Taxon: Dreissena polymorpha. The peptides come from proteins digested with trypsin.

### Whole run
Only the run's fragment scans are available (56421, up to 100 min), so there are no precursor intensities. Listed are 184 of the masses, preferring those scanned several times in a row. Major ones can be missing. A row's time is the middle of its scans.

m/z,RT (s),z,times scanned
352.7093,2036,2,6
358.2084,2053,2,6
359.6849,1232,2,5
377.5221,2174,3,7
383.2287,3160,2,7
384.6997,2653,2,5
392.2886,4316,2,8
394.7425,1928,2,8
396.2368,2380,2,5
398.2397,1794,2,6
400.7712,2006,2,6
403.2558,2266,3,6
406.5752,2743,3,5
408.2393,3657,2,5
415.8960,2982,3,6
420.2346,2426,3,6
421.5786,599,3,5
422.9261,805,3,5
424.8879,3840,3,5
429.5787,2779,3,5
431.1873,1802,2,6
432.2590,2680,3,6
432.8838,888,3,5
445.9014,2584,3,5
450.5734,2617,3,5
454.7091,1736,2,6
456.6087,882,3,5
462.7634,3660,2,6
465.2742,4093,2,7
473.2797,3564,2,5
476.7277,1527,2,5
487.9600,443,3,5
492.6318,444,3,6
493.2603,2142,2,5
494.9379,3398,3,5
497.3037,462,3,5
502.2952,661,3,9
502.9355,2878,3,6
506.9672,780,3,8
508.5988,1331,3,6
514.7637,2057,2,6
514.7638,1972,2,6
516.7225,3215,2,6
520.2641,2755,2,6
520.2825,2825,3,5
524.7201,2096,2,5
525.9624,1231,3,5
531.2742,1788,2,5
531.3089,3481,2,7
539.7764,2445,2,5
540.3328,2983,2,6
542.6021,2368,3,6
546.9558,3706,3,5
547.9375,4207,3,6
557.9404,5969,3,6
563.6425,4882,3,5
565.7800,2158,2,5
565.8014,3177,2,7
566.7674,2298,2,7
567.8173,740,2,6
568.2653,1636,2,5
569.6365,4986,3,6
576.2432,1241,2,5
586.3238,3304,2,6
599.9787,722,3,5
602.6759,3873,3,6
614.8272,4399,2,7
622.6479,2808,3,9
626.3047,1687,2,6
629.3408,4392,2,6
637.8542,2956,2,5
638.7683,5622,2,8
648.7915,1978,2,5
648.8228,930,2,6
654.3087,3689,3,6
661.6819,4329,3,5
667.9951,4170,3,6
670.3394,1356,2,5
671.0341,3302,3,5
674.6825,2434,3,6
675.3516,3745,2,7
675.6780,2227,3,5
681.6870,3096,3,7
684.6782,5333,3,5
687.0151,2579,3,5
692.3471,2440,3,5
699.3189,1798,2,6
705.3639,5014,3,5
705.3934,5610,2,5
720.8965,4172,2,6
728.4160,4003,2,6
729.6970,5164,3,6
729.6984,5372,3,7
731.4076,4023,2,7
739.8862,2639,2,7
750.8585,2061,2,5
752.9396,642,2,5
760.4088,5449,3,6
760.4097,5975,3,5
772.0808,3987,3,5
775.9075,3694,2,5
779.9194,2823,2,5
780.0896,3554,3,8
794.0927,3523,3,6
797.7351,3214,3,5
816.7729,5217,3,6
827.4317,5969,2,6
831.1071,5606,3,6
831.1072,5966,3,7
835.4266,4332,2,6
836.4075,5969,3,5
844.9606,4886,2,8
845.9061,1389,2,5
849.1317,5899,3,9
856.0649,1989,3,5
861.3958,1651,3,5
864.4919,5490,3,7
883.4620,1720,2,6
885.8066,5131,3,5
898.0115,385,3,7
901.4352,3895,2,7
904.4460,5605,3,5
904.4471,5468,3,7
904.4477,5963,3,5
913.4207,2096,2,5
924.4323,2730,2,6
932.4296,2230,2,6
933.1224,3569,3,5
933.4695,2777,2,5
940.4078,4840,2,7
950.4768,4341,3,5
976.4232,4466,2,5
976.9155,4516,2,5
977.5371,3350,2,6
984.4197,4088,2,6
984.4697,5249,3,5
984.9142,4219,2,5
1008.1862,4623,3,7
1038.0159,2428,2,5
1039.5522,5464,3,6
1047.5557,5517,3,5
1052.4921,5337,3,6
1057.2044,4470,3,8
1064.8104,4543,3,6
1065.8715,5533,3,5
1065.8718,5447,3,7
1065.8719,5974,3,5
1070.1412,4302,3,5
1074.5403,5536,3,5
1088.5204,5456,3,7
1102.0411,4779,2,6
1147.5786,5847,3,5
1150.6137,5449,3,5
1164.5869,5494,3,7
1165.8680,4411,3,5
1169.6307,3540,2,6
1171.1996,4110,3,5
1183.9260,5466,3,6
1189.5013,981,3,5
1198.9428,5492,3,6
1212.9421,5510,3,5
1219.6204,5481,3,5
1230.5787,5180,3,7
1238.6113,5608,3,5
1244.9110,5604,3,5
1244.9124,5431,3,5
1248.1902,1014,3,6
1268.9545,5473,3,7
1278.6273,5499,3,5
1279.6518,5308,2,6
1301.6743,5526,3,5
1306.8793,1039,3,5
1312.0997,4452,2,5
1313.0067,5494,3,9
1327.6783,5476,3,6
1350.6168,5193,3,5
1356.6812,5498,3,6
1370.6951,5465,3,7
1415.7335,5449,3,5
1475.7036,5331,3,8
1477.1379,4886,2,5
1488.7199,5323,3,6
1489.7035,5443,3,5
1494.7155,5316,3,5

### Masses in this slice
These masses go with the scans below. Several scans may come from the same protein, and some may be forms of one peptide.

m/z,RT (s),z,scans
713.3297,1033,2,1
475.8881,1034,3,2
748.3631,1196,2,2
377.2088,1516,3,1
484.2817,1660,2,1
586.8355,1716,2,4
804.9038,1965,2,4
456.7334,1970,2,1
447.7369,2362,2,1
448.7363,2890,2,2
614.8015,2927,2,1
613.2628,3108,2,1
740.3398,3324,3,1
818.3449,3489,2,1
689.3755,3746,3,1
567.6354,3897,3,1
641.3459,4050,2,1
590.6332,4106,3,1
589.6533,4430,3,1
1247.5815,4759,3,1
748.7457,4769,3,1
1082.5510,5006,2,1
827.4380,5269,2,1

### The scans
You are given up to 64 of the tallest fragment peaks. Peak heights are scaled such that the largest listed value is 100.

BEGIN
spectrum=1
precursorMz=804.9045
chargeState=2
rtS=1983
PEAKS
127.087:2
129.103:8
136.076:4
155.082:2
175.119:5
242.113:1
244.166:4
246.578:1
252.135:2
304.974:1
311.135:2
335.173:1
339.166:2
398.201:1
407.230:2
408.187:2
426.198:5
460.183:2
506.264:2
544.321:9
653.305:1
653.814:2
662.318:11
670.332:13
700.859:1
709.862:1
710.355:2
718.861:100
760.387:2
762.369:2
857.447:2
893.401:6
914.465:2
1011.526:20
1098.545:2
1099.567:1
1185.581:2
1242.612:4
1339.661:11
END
Peak labels:
155.082 b2-H2O
242.113 int(PGS)
252.135 b3-H2O
339.166 int(PPGS)
426.198 int(PPGSS)
506.264 y9²⁺
544.321 y4
670.332 y13²⁺
709.862 y14-H2O²⁺
710.355 y14-NH3²⁺
718.861 y14²⁺
760.387 y6
857.447 y7
914.465 y8
1011.526 y9
1098.545 y10
1185.581 y11
1242.612 y12
1339.661 y13
Best hit: ATPPGSSPGPTDQQRI (prob. 99%)

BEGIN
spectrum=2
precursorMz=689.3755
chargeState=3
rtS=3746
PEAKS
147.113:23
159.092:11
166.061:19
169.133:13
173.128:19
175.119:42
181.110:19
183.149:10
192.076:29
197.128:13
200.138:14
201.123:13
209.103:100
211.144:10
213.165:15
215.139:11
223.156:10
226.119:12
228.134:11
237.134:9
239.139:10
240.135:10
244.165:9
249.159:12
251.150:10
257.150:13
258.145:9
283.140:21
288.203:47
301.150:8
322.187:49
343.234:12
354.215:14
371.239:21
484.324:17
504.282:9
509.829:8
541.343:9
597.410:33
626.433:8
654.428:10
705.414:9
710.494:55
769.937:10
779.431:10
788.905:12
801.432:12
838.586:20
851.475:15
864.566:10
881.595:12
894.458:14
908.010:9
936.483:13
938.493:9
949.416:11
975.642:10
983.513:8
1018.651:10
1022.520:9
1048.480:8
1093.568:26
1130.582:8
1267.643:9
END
Peak labels:
175.119 y1
181.110 a2
209.103 b2
322.187 b3
354.215 y3-NH3
371.239 y3
484.324 y4
509.829 y8²⁺
597.410 y5
710.494 y6
864.566 y7-NH3
881.595 y7
949.416 b8
1018.651 y8
1048.480 b9
Best hit: AHLYEGYDVHK[+43.0058]IILPVR (prob. 90%)

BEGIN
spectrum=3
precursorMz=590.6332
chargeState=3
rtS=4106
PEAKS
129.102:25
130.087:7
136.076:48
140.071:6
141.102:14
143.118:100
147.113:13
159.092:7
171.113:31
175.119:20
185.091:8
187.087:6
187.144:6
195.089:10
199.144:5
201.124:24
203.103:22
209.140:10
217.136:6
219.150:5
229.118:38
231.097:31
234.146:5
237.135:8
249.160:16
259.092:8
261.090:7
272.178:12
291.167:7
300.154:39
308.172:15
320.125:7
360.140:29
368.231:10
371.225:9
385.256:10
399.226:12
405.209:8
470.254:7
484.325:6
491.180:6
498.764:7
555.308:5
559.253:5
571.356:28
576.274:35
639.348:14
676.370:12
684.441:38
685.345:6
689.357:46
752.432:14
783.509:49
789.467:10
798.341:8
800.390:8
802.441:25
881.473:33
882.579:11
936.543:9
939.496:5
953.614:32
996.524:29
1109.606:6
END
Peak labels:
129.102 y1-H2O
130.087 y1-NH3
143.118 a2
147.113 y1
171.113 b2
234.146 y2
291.167 y3
308.172 int(IGH)
360.140 int(TEE)
405.209 y4
470.254 y9²⁺
491.180 int(TEEM)
498.764 y10²⁺
555.308 y11²⁺
576.274 y6
685.345 y13²⁺
689.357 y7
800.390 y15²⁺
802.441 y8
939.496 y9
996.524 y10
1109.606 y11
Best hit: GITEEMIGHIIGNNGSK (prob. 99%)

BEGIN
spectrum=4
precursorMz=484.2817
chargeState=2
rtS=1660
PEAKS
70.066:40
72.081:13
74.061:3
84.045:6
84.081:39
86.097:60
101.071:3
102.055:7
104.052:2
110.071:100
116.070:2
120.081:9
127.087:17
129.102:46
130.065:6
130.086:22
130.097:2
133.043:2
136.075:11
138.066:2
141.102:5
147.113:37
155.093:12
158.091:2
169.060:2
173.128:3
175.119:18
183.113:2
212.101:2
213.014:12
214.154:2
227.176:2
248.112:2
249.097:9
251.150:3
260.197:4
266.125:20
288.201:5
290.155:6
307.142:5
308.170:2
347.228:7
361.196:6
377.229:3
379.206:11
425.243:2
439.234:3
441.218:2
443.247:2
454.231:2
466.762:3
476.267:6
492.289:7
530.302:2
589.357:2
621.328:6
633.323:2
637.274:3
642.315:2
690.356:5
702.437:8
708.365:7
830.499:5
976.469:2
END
Peak labels:
84.045 imm(E-H2O)
84.081 imm(K-NH3)
86.097 imm(L/I)
101.071 imm(Q)
102.055 imm(E)
110.071 imm(H)
129.102 y1-H2O
130.086 y1-NH3
147.113 y1
227.176 int(II)
248.112 b2-H2O
249.097 b2-NH3
260.197 y2
266.125 b2
347.228 y3
361.196 b3-H2O
379.206 b3
443.247 int(IIES)
476.267 y4
492.289 b4
589.357 y5
621.328 b5
690.356 b6-H2O
702.437 y6
708.365 b6
830.499 y7
Best hit: HQIIESIK (prob. 99%)

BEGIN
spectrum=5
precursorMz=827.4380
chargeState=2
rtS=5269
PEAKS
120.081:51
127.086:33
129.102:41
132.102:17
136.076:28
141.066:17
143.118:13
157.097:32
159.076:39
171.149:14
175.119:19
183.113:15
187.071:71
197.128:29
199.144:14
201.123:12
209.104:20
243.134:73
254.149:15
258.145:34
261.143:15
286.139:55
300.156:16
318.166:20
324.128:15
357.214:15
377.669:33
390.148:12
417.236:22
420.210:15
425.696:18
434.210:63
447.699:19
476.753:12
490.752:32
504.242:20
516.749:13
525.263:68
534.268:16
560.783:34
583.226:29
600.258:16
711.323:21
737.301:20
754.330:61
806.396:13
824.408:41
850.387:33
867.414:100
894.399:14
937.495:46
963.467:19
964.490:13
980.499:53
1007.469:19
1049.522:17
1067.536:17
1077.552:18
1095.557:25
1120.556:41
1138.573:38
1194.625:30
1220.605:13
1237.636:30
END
Peak labels:
129.102 int(VG-CO)
132.102 y1
141.066 int(SA-H2O)
157.097 int(VG)
159.076 int(SA)
171.149 int(VV-CO)
183.113 int(IS-H2O)
187.071 int(GE)
199.144 int(VV)
201.123 int(IS)
209.104 b2
243.134 y2-H2O
258.145 int(SAV)
261.143 y2
286.139 int(VGE)
300.156 y3-H2O
318.166 y3
324.128 b3
357.214 int(SAVV)
417.236 y4
425.696 b7-NH3²⁺
434.210 b7²⁺
490.752 b8²⁺
525.263 b9-H2O²⁺
534.268 b9²⁺
560.783 b10-H2O²⁺
583.226 b5
737.301 b6-NH3
754.330 b6
850.387 b7-NH3
867.414 b7
963.467 b8-NH3
980.499 b8
1049.522 b9-H2O
1067.536 b9
1120.556 b10-H2O
1138.573 b10
1220.605 b11-NH3
1237.636 b11
Best hit: AHDMQK[+43.0058]LISAVVGEL (prob. 90%)

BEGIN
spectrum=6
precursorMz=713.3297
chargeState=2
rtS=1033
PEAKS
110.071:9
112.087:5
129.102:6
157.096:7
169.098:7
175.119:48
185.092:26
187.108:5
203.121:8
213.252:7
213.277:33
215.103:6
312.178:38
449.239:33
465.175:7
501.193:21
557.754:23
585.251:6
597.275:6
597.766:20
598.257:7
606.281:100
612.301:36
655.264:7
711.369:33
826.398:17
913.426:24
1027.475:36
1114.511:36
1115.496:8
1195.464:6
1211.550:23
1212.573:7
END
Peak labels:
110.071 imm(H)
112.087 imm(R-NH3)
157.096 int(PS-CO)
175.119 y1
185.092 int(PS)
187.108 a2
215.103 b2
312.178 y2
449.239 y3
501.193 int(PSNSD)
557.754 b10²⁺
597.275 y10-H2O²⁺
597.766 y10-NH3²⁺
606.281 y10²⁺
612.301 y4
711.369 y5
826.398 y6
913.426 y7
1027.475 y8
1114.511 y9
1211.550 y10
Best hit: VDPSNSDVYHHR (prob. 99%)

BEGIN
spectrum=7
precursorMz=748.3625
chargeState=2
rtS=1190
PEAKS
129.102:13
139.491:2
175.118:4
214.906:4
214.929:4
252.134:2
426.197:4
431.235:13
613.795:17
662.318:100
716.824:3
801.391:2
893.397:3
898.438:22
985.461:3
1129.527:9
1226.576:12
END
Compared with scan 1, this peptide measures about 113.08 Da lighter. Moved by the same mass: that scan's y4 to 431.235 (y3 here), y8 to 801.391 (y7 here), y9 to 898.438 (y8 here), y10 to 985.461 (y9 here), y12 to 1129.527 (y11 here).
Peak labels:
175.118 y1
252.134 b3-H2O
426.197 int(PPGSS)
431.235 y3
613.795 y12²⁺
662.318 y13²⁺
801.391 y7
898.438 y8
985.461 y9
1129.527 y11
1226.576 y12
Best hit: ATPPGSSPGPTDQQR (prob. 99%)

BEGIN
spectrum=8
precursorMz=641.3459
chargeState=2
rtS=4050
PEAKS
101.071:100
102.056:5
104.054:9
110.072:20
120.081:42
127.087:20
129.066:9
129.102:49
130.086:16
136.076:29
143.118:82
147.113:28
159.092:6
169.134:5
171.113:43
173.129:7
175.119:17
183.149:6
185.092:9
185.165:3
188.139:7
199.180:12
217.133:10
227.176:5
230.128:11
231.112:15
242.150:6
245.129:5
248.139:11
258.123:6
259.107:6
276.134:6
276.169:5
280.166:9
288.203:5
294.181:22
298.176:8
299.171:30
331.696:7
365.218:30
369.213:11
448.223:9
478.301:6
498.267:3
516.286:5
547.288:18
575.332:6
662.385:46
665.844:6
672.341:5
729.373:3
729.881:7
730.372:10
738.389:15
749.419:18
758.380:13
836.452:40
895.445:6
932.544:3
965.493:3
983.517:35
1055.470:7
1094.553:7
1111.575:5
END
Peak labels:
101.071 imm(Q)
120.081 imm(F)
129.102 y1-H2O
130.086 y1-NH3
143.118 a2
147.113 y1
171.113 b2
185.092 int(SP)
242.150 int(LQ)
248.139 int(QF-CO)
276.134 int(QF)
276.169 y2-H2O
280.166 int(PSI-H2O)
294.181 y2
298.176 int(PSI)
299.171 b3
331.696 y6²⁺
365.218 y3
369.213 int(PSIA)
478.301 y4
547.288 y10-H2O²⁺
662.385 y6
749.419 y7
836.452 y8
983.517 y9
1094.553 y10-NH3
1111.575 y10
Best hit: GLQFSSPSIAFK (prob. 99%)

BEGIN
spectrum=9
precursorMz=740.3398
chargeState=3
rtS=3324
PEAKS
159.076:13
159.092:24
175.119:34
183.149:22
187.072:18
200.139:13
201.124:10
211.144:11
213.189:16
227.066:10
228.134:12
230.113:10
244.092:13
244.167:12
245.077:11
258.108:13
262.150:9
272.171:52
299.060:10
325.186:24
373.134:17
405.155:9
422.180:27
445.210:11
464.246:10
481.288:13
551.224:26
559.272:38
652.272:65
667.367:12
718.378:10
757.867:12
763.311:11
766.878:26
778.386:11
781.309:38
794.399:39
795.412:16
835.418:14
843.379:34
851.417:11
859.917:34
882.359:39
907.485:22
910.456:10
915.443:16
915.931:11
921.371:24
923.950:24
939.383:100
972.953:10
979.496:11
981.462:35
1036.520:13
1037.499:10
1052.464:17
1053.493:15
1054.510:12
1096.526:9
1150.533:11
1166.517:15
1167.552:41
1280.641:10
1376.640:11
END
Peak labels:
159.076 int(GT)
159.092 imm(W)
175.119 y1
183.149 int(PL-CO)
187.072 int(GE)
200.139 int(LN-CO)
211.144 int(PL)
227.066 int(ED-H2O)
228.134 int(LN)
230.113 a3
244.092 int(DQ)
245.077 int(ED)
258.108 b3
262.150 y2
325.186 int(PLN)
373.134 b4
405.155 y3-NH3
422.180 y3
481.288 int(RPLN)
551.224 y4
652.272 y5
757.867 y13-H2O²⁺
763.311 y6-H2O
766.878 y13²⁺
781.309 y6
843.379 b7
851.417 y14-NH3²⁺
859.917 y14²⁺
882.359 y7
915.443 y15-NH3²⁺
921.371 y8-H2O
923.950 y15²⁺
939.383 y8
972.953 y16-NH3²⁺
981.462 y16²⁺
1052.464 y9
1053.493 b9
1150.533 b10-NH3
1166.517 y10
1167.552 b10
1280.641 b11
1376.640 y12
Best hit: AGEDQWRPLNLGTETEC[+57.0215]SR (prob. 99%)

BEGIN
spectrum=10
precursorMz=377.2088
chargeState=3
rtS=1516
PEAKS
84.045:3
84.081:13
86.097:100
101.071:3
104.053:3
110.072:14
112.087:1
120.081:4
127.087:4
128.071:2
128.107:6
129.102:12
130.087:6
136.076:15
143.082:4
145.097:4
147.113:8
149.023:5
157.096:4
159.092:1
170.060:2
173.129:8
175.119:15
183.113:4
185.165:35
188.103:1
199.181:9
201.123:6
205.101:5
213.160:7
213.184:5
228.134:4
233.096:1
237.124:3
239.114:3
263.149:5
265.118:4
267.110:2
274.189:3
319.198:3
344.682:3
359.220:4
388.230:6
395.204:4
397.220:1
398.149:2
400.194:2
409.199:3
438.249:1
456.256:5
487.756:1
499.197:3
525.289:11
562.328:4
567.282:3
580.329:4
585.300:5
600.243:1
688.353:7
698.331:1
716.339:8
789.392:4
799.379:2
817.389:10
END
Peak labels:
86.097 imm(L/I)
110.072 imm(H)
112.087 imm(R-NH3)
136.076 imm(Y)
175.119 y1
199.181 a2
228.134 int(LN)
237.124 int(TY-CO)
263.149 y4²⁺
265.118 int(TY)
274.189 y2
344.682 y5²⁺
388.230 y3
395.204 y6²⁺
525.289 y4
688.353 y5
Best hit: LLNTYHNVR (prob. 95%)
Probable co-eluting peptide: VIVTMEHTAK, charge 3, m/z 376.87; its peaks: y1 147.113, b2 213.160, y3 319.198, y4 456.256, y5 585.300, y6 716.339, y7 817.389

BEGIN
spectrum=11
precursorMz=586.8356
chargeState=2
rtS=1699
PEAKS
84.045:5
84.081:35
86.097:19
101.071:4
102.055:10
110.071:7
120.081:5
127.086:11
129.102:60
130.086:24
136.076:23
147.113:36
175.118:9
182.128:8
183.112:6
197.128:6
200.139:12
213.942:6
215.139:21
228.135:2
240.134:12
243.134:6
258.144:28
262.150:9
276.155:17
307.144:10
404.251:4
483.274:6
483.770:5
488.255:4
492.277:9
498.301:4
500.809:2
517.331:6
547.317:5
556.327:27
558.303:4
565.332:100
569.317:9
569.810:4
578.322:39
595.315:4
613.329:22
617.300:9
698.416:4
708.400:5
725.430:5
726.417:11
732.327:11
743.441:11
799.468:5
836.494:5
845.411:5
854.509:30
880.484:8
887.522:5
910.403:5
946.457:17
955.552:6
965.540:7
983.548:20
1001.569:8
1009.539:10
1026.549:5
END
Peak labels: none
Best hit: unidentified

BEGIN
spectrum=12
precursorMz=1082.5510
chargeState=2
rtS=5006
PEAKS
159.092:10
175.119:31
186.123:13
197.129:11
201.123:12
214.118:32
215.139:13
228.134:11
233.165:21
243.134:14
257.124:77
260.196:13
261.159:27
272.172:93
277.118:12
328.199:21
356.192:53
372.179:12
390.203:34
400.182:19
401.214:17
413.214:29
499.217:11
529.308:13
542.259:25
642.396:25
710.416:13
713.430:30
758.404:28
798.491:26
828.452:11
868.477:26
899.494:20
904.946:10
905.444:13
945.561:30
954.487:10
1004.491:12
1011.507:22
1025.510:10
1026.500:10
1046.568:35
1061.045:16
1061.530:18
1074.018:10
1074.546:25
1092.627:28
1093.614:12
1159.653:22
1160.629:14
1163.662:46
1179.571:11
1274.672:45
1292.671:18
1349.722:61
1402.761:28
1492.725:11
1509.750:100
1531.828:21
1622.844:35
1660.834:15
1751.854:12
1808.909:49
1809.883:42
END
Peak labels:
175.119 y1
186.123 int(NV-CO)
214.118 int(NV)
215.139 int(EI-CO)
243.134 int(EI)
257.124 b2
272.172 y2
328.199 a3
356.192 b3
400.182 int(NVGE)
401.214 y3
413.214 b4
529.308 y4
542.259 b5
642.396 y5
798.491 y7
904.946 y16²⁺
905.444 y16²⁺ 13C
945.561 y8
954.487 y17²⁺
1011.507 y18²⁺
1074.018 prec-NH3²⁺
1092.627 y9
1163.662 y10
1274.672 y11-H2O
1349.722 y12
1492.725 y13-NH3
1509.750 y13
1622.844 y14
1751.854 y15
1808.909 y16
Best hit: [+43.0058]-VNVGEIC[+57.0215]GEAFFGVLKEPR (prob. 90%)

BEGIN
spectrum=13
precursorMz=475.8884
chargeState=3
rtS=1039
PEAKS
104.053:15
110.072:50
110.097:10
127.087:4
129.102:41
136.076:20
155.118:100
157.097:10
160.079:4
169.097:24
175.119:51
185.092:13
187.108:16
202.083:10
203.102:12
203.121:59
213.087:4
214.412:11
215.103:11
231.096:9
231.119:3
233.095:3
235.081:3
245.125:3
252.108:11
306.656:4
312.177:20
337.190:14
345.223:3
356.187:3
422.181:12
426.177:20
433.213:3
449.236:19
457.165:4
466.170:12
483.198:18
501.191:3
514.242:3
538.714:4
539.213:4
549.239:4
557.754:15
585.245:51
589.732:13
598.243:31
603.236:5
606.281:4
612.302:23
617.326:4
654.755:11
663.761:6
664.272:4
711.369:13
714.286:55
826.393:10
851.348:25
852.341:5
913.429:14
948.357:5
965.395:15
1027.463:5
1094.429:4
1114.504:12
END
The same neutral mass as scan 6, in a different charge state and at about the same time. The peaks in common include scan 6's y3, y4, y5, y6, y7, y8, y9 and y10²⁺.
Peak labels:
110.072 imm(H)
136.076 imm(Y)
175.119 y1
187.108 a2
215.103 b2
306.656 y4²⁺
312.177 y2
356.187 y5²⁺
449.236 y3
501.191 int(PSNSD)
514.242 y8²⁺
549.239 b10-NH3²⁺
557.754 b10²⁺
606.281 y10²⁺
612.302 y4
711.369 y5
826.393 y6
913.429 y7
1027.463 y8
1114.504 y9
Best hit: VDPSNSDVYHHR (prob. 99%)
Probable co-eluting peptide: VMTENHEYC[+57.0215]SR, charge 3, m/z 475.87; its peaks: b2 231.119, y3 422.181, y4 585.245, y5 714.286, y6 851.348, y7 965.395, y8 1094.429

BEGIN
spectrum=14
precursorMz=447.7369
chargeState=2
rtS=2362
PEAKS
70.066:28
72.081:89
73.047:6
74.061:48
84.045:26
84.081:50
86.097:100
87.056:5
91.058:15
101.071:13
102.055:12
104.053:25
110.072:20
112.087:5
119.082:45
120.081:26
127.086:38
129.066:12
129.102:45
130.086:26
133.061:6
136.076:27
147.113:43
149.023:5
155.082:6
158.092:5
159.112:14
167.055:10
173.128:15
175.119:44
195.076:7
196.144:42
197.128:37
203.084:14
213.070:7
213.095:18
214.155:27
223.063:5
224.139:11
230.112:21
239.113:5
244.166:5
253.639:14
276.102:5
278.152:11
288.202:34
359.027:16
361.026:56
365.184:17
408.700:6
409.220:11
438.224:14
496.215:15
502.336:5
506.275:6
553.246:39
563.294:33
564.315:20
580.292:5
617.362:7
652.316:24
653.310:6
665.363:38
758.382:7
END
Peak labels:
74.061 a1
84.045 imm(E-H2O)
86.097 imm(L/I)
101.071 imm(Q)
102.055 imm(E)
112.087 imm(R-NH3)
120.081 imm(F)
158.092 y1-NH3
175.119 y1
230.112 b2
288.202 y2
564.315 y4
665.363 y5
Best hit: TQTFELR (prob. 95%)

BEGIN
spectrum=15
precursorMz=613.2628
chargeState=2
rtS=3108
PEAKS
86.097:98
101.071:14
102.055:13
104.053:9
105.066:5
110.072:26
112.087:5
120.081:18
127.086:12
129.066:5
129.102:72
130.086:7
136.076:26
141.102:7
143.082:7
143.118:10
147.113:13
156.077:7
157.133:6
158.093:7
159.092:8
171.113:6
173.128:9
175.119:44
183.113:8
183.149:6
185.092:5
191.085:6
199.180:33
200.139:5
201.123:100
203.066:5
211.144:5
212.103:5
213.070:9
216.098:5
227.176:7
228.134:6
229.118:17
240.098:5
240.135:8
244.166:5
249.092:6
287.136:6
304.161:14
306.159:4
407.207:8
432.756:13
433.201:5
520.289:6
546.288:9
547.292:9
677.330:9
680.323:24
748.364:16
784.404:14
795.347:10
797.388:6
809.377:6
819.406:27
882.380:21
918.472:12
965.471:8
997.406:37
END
Peak labels:
86.097 imm(L/I)
104.053 imm(M)
112.087 imm(R-NH3)
158.093 y1-NH3
175.119 y1
201.123 a2
203.066 int(DS)
229.118 b2
306.159 y2
407.207 y3
520.289 y4
680.323 y5
795.347 y6
882.380 y7
997.406 y8
Best hit: DLDSDC[+57.0215]LTMR (prob. 99%)
Probable co-eluting peptide: M[+15.9949]EEQEEKVAAMLEER, charge 3, m/z 613.28; its peaks: y2 304.161, y3 433.201, y4 546.288, y5 677.330, y6 748.364, y7 819.406, y8 918.472

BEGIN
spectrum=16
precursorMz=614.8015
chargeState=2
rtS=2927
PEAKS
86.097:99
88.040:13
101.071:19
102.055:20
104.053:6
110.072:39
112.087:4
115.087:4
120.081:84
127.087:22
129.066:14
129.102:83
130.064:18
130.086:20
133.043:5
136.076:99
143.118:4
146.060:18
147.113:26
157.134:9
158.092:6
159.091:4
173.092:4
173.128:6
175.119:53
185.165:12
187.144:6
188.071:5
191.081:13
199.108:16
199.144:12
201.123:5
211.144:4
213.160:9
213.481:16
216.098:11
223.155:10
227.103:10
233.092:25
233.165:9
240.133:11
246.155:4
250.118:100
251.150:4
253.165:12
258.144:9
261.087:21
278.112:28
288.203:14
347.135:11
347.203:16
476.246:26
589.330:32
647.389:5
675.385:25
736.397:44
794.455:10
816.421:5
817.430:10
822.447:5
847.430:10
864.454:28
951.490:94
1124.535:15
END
Peak labels:
86.097 imm(L/I)
101.071 imm(Q)
102.055 imm(E)
112.087 imm(R-NH3)
120.081 imm(F)
136.076 imm(Y)
158.092 y1-NH3
173.092 int(TA)
175.119 y1
216.098 int(SQ)
246.155 y2
250.118 a2
261.087 b2-NH3
278.112 b2
347.135 b3-H2O
347.203 y3
476.246 y4
589.330 y5
736.397 y6
847.430 y7-NH3
864.454 y7
951.490 y8
Best hit: NYSQFIETAR (prob. 99%)

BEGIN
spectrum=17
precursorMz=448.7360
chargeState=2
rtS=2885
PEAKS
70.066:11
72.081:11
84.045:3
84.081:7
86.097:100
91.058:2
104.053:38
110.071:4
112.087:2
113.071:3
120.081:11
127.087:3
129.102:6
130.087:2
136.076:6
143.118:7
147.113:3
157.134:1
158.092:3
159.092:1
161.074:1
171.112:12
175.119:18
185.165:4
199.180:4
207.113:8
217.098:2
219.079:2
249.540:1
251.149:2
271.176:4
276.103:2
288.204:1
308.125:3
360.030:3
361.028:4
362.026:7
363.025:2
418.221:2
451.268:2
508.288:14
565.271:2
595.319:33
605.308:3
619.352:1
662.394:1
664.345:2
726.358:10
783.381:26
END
Peak labels:
86.097 imm(L/I)
104.053 imm(M)
112.087 imm(R-NH3)
136.076 imm(Y)
143.118 a2
158.092 y1-NH3
171.112 b2
175.119 y1
219.079 int(MS)
271.176 y2-NH3
276.103 int(GMS)
288.204 y2
308.125 int(SGY)
451.268 y3
508.288 y4
595.319 y5
726.358 y6
783.381 y7
Best hit: LGMSGYLR (prob. 99%)

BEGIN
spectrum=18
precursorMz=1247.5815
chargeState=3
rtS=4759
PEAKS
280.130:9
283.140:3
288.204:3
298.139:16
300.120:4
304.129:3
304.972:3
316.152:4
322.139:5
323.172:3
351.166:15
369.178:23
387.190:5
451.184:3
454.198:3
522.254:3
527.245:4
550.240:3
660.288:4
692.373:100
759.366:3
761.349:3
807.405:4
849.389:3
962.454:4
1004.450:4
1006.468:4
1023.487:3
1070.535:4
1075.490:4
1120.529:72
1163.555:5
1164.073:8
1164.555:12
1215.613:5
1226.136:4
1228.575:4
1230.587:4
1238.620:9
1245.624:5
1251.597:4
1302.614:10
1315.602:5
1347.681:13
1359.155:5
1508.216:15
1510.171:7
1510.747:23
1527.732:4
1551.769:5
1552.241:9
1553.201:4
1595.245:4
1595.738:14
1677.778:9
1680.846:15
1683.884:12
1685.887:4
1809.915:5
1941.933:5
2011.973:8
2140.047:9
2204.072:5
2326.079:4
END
Peak labels:
298.139 b3-H2O
300.120 int(PSD)
304.129 int(SAY-H2O)
316.152 b3
322.139 int(SAY)
369.178 b4-H2O
387.190 b4
692.373 y6
807.405 y7
962.454 y17-NH3²⁺
1023.487 y9
1070.535 y19²⁺
1120.529 y10
1163.555 y20²⁺
1302.614 y22²⁺
1347.681 y12
1359.155 y23²⁺
1510.747 y13
1552.241 y27²⁺
1595.738 y28²⁺
1680.846 y15
1809.915 y16
2011.973 y18
2140.047 y19
2326.079 y20
Best hit: EVSAYSSPSDLN[+0.9840]YWQAMEGIYVKPSEDPVGTYR selected as M+1 (prob. 75%); alternatively EVSAYSSPSDLNYWQAMEGIYVKPSEDPVGTYR selected as M+2 (prob. 15%)
A deamidated peptide is hard to tell from a heavier isotope of the unmodified one.

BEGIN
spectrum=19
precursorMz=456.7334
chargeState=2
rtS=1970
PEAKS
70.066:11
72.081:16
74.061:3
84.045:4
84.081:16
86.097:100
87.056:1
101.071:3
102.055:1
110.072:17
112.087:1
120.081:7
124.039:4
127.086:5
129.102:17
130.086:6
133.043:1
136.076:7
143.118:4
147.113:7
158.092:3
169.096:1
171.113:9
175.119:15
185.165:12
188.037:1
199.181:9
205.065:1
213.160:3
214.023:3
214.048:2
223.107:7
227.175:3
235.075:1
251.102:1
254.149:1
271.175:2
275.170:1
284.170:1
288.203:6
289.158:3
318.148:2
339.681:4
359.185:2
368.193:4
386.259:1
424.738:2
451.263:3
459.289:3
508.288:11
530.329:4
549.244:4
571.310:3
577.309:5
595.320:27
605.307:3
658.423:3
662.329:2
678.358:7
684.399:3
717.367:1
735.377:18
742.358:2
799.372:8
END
Relative to scan 17, the neutral mass is about 15.99 Da heavier. Recurring here: scan 17's b2, y1, y2, y3, y4 and y5. Moved by the same mass: that scan's y6 to 742.358, y7 to 799.372.
Peak labels:
86.097 imm(L/I)
112.087 imm(R-NH3)
136.076 imm(Y)
143.118 a2
158.092 y1-NH3
171.113 b2
175.119 y1
205.065 int(GM[+15.9949])
235.075 int(M[+15.9949]S)
254.149 b3-CH4SO
271.175 y2-NH3
288.203 y2
289.158 y5-H2O²⁺
318.148 b3
424.738 prec-CH4SO²⁺
451.263 y3
508.288 y4
577.309 y5-H2O
595.320 y5
678.358 y6-CH4SO
735.377 y7-CH4SO
742.358 y6
799.372 y7
Best hit: LGM[+15.9949]SGYLR (prob. 99%)

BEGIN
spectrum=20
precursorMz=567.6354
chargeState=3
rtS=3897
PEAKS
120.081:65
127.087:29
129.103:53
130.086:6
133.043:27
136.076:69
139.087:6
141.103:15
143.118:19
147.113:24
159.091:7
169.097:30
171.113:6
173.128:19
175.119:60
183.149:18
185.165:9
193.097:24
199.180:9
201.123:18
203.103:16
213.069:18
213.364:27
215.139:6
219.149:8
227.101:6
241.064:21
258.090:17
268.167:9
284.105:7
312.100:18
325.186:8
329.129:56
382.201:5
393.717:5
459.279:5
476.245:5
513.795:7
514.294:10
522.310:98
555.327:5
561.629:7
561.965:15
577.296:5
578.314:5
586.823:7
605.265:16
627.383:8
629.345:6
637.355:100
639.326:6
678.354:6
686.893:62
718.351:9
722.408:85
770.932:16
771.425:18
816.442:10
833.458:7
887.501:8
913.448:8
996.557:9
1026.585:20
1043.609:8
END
Peak labels:
120.081 imm(F)
133.043 a1
141.103 int(PA-CO)
143.118 int(AV-CO)
169.097 int(PA)
171.113 int(AV)
173.128 int(VT-CO)
175.119 y1
201.123 int(VT)
227.101 int(EP)
258.090 b2
268.167 int(PAV)
325.186 int(PLN)
329.129 b3
459.279 y4
513.795 y9-NH3²⁺
514.294 y14³⁺
522.310 y9²⁺
555.327 y5-NH3
561.629 prec-H2O³⁺
561.965 prec-NH3³⁺
578.314 y10-NH3²⁺
586.823 y10²⁺
637.355 y11²⁺
686.893 y12²⁺
722.408 y13²⁺
770.932 y14²⁺
816.442 y7-NH3
1026.585 y9-NH3
1043.609 y9
Best hit: C[+57.0215]PAVTEPLNFLAGRR (prob. 99%)

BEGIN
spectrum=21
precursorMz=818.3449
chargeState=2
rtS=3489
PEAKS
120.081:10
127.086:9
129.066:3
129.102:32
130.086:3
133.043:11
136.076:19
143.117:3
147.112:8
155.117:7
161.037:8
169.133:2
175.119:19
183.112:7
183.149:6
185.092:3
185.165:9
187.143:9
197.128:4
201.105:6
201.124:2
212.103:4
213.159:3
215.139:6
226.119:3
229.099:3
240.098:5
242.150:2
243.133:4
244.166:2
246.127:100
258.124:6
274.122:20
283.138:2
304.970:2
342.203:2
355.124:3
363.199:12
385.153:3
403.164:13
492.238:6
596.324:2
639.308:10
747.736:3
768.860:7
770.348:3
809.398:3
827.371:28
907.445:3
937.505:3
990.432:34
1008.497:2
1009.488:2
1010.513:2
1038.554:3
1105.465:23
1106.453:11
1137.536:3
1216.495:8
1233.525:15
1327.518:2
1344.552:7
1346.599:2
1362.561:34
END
Peak labels:
120.081 imm(F)
133.043 a1
136.076 imm(Y)
175.119 y1
215.139 int(IE-CO)
243.133 int(IE)
246.127 a2
274.122 b2
363.199 y3
385.153 b3-H2O
403.164 b3
492.238 y4
639.308 y5
770.348 y6
827.371 y7
990.432 y8
1105.465 y9
1216.495 y10-NH3
1233.525 y10
1344.552 y11-H2O
1362.561 y11
Best hit: C[+57.0215]IEQDYGMFESTR (prob. 99%)

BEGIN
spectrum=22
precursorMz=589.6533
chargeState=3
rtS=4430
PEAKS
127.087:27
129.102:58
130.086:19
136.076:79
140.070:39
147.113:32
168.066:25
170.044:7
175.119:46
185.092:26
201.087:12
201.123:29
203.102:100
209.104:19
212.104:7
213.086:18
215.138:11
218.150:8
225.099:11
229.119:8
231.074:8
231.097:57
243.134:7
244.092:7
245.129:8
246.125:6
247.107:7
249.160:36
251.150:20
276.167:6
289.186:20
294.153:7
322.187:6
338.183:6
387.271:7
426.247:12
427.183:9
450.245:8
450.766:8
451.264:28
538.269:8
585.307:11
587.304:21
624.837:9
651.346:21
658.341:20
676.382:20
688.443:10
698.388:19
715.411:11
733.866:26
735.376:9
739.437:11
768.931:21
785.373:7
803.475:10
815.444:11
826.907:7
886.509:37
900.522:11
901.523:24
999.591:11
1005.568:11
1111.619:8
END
Peak labels:
129.102 y1-H2O
130.086 y1-NH3
147.113 y1
201.123 y2-NH3
203.102 a2
213.086 b2-H2O
218.150 y2
231.097 b2
289.186 y3
322.187 int(LHA)
338.183 int(LSH)
426.247 y4
451.264 int(LSHL)
739.437 y7
768.931 y14²⁺
886.509 y8
999.591 y9
Best hit: TEAELSHLFSLLHAAK (prob. 99%)

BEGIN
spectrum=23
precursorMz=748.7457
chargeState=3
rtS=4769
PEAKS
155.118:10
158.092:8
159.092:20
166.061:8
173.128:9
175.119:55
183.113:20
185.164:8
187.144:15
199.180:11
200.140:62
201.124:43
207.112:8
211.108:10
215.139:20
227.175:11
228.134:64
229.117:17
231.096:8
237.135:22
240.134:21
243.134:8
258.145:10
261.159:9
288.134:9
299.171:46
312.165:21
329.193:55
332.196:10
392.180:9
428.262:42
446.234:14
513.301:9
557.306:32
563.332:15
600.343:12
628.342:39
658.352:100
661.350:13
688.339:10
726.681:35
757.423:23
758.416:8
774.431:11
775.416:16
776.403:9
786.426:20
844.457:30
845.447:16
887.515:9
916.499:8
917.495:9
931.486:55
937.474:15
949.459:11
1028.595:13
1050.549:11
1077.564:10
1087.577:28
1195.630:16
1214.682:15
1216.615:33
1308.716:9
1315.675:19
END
Peak labels:
158.092 y1-NH3
173.128 int(VT-CO)
175.119 y1
183.113 int(VT-H2O)
199.180 int(LL-CO)
200.140 a2
201.124 int(VT)
211.108 b2-NH3
215.139 int(LE-CO)
227.175 int(LL)
228.134 b2
229.117 int(VE)
231.096 int(TE)
240.134 int(EK-H2O)
243.134 int(LE)
258.145 int(EK)
261.159 int(FL)
299.171 b3
312.165 y3-NH3
329.193 y3
332.196 int(LAF)
428.262 y4
446.234 b4
557.306 y5
658.352 y6
757.423 y7
844.457 y8
931.486 y9
1087.577 y11
1214.682 b11
1216.615 y12
1315.675 y13
Best hit: NLAFLLEKVEGVSSVTEVPGR (prob. 99%)

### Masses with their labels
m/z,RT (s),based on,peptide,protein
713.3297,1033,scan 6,VDPSNSDVYHHR,Uncharacterized protein (A0A9D4H2K2)
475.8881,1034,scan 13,VDPSNSDVYHHR,Uncharacterized protein (A0A9D4H2K2)
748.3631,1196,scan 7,ATPPGSSPGPTDQQR,MARVEL domain-containing protein (A0A9D4MP70)
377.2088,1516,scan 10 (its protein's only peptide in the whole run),LLNTYHNVR,MIR domain-containing protein (A0A9D4HEK1) (rests on one peptide)
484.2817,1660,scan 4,HQIIESIK,Exocyst complex component 8 (A0A9D4GQI3)
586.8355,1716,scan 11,no label,-
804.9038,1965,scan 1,ATPPGSSPGPTDQQRI,MARVEL domain-containing protein (A0A9D4MP70)
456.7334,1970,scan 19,LGM[+15.9949]SGYLR,Purine nucleoside phosphorylase (A0A9D4JY33)
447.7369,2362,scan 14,TQTFELR,K Homology domain-containing protein (A0A9D4E5M6)
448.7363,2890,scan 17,LGMSGYLR,Purine nucleoside phosphorylase (A0A9D4JY33)
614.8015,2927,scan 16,NYSQFIETAR,Exocyst complex component 8 (A0A9D4GQI3)
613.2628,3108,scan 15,DLDSDC[+57.0215]LTMR,K Homology domain-containing protein (A0A9D4E5M6)
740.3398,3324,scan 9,AGEDQWRPLNLGTETEC[+57.0215]SR,Exocyst complex component 8 (A0A9D4GQI3)
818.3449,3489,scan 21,C[+57.0215]IEQDYGMFESTR,K Homology domain-containing protein (A0A9D4E5M6)
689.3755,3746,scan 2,AHLYEGYDVHK[+43.0058]IILPVR,Purine nucleoside phosphorylase (A0A9D4JY33)
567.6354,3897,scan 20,C[+57.0215]PAVTEPLNFLAGRR,Aldehyde dehydrogenase domain-containing protein (A0A9D4QK56)
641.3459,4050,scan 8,GLQFSSPSIAFK,Uncharacterized protein (A0A9D4F4T3)
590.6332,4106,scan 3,GITEEMIGHIIGNNGSK,K Homology domain-containing protein (A0A9D4E5M6)
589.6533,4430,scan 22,TEAELSHLFSLLHAAK,Uncharacterized protein (A0A9D4H2K2)
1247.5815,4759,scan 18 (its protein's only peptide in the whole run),EVSAYSSPSDLN[+0.9840]YWQAMEGIYVKPSEDPVGTYR selected as M+1 (uncertain),MIR domain-containing protein (A0A9D4HEK1) (rests on one peptide)
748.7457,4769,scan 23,NLAFLLEKVEGVSSVTEVPGR,Exocyst complex component 8 (A0A9D4GQI3)
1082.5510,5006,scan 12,[+43.0058]-VNVGEIC[+57.0215]GEAFFGVLKEPR,MARVEL domain-containing protein (A0A9D4MP70)
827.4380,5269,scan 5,AHDMQK[+43.0058]LISAVVGEL,Purine nucleoside phosphorylase (A0A9D4JY33)

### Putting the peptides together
- Scans 1, 7 and 12: 3 peptides of MARVEL domain-containing protein (DPMN_004830, A0A9D4MP70). These scans cover residues 2-20 and 234-249 of its 249 residues.
- Scans 2, 5, 17 and 19: 3 peptides of Purine nucleoside phosphorylase (DPMN_126390, A0A9D4JY33). These scans cover residues 113-129, 209-216 and 296-310 of its 310 residues.
- Scans 3, 14, 15 and 21: 4 peptides of K Homology domain-containing protein (DPMN_174096, A0A9D4E5M6). These scans cover residues 133-145, 162-185 and 622-631 of its 694 residues.
- Scans 4, 9, 16 and 23: 4 peptides of Exocyst complex component 8 (DPMN_123023, A0A9D4GQI3). These scans cover residues 57-66, 124-144, 526-533 and 536-554 of its 684 residues.
- Scans 6, 13 and 22: 2 peptides of Uncharacterized protein (DPMN_127737, A0A9D4H2K2). These scans cover residues 166-177 and 348-363 of its 383 residues.
- Scans 10 and 18: 2 peptides of MIR domain-containing protein (DPMN_057606, A0A9D4HEK1). These scans cover residues 39-47 and 182-214 of its 227 residues.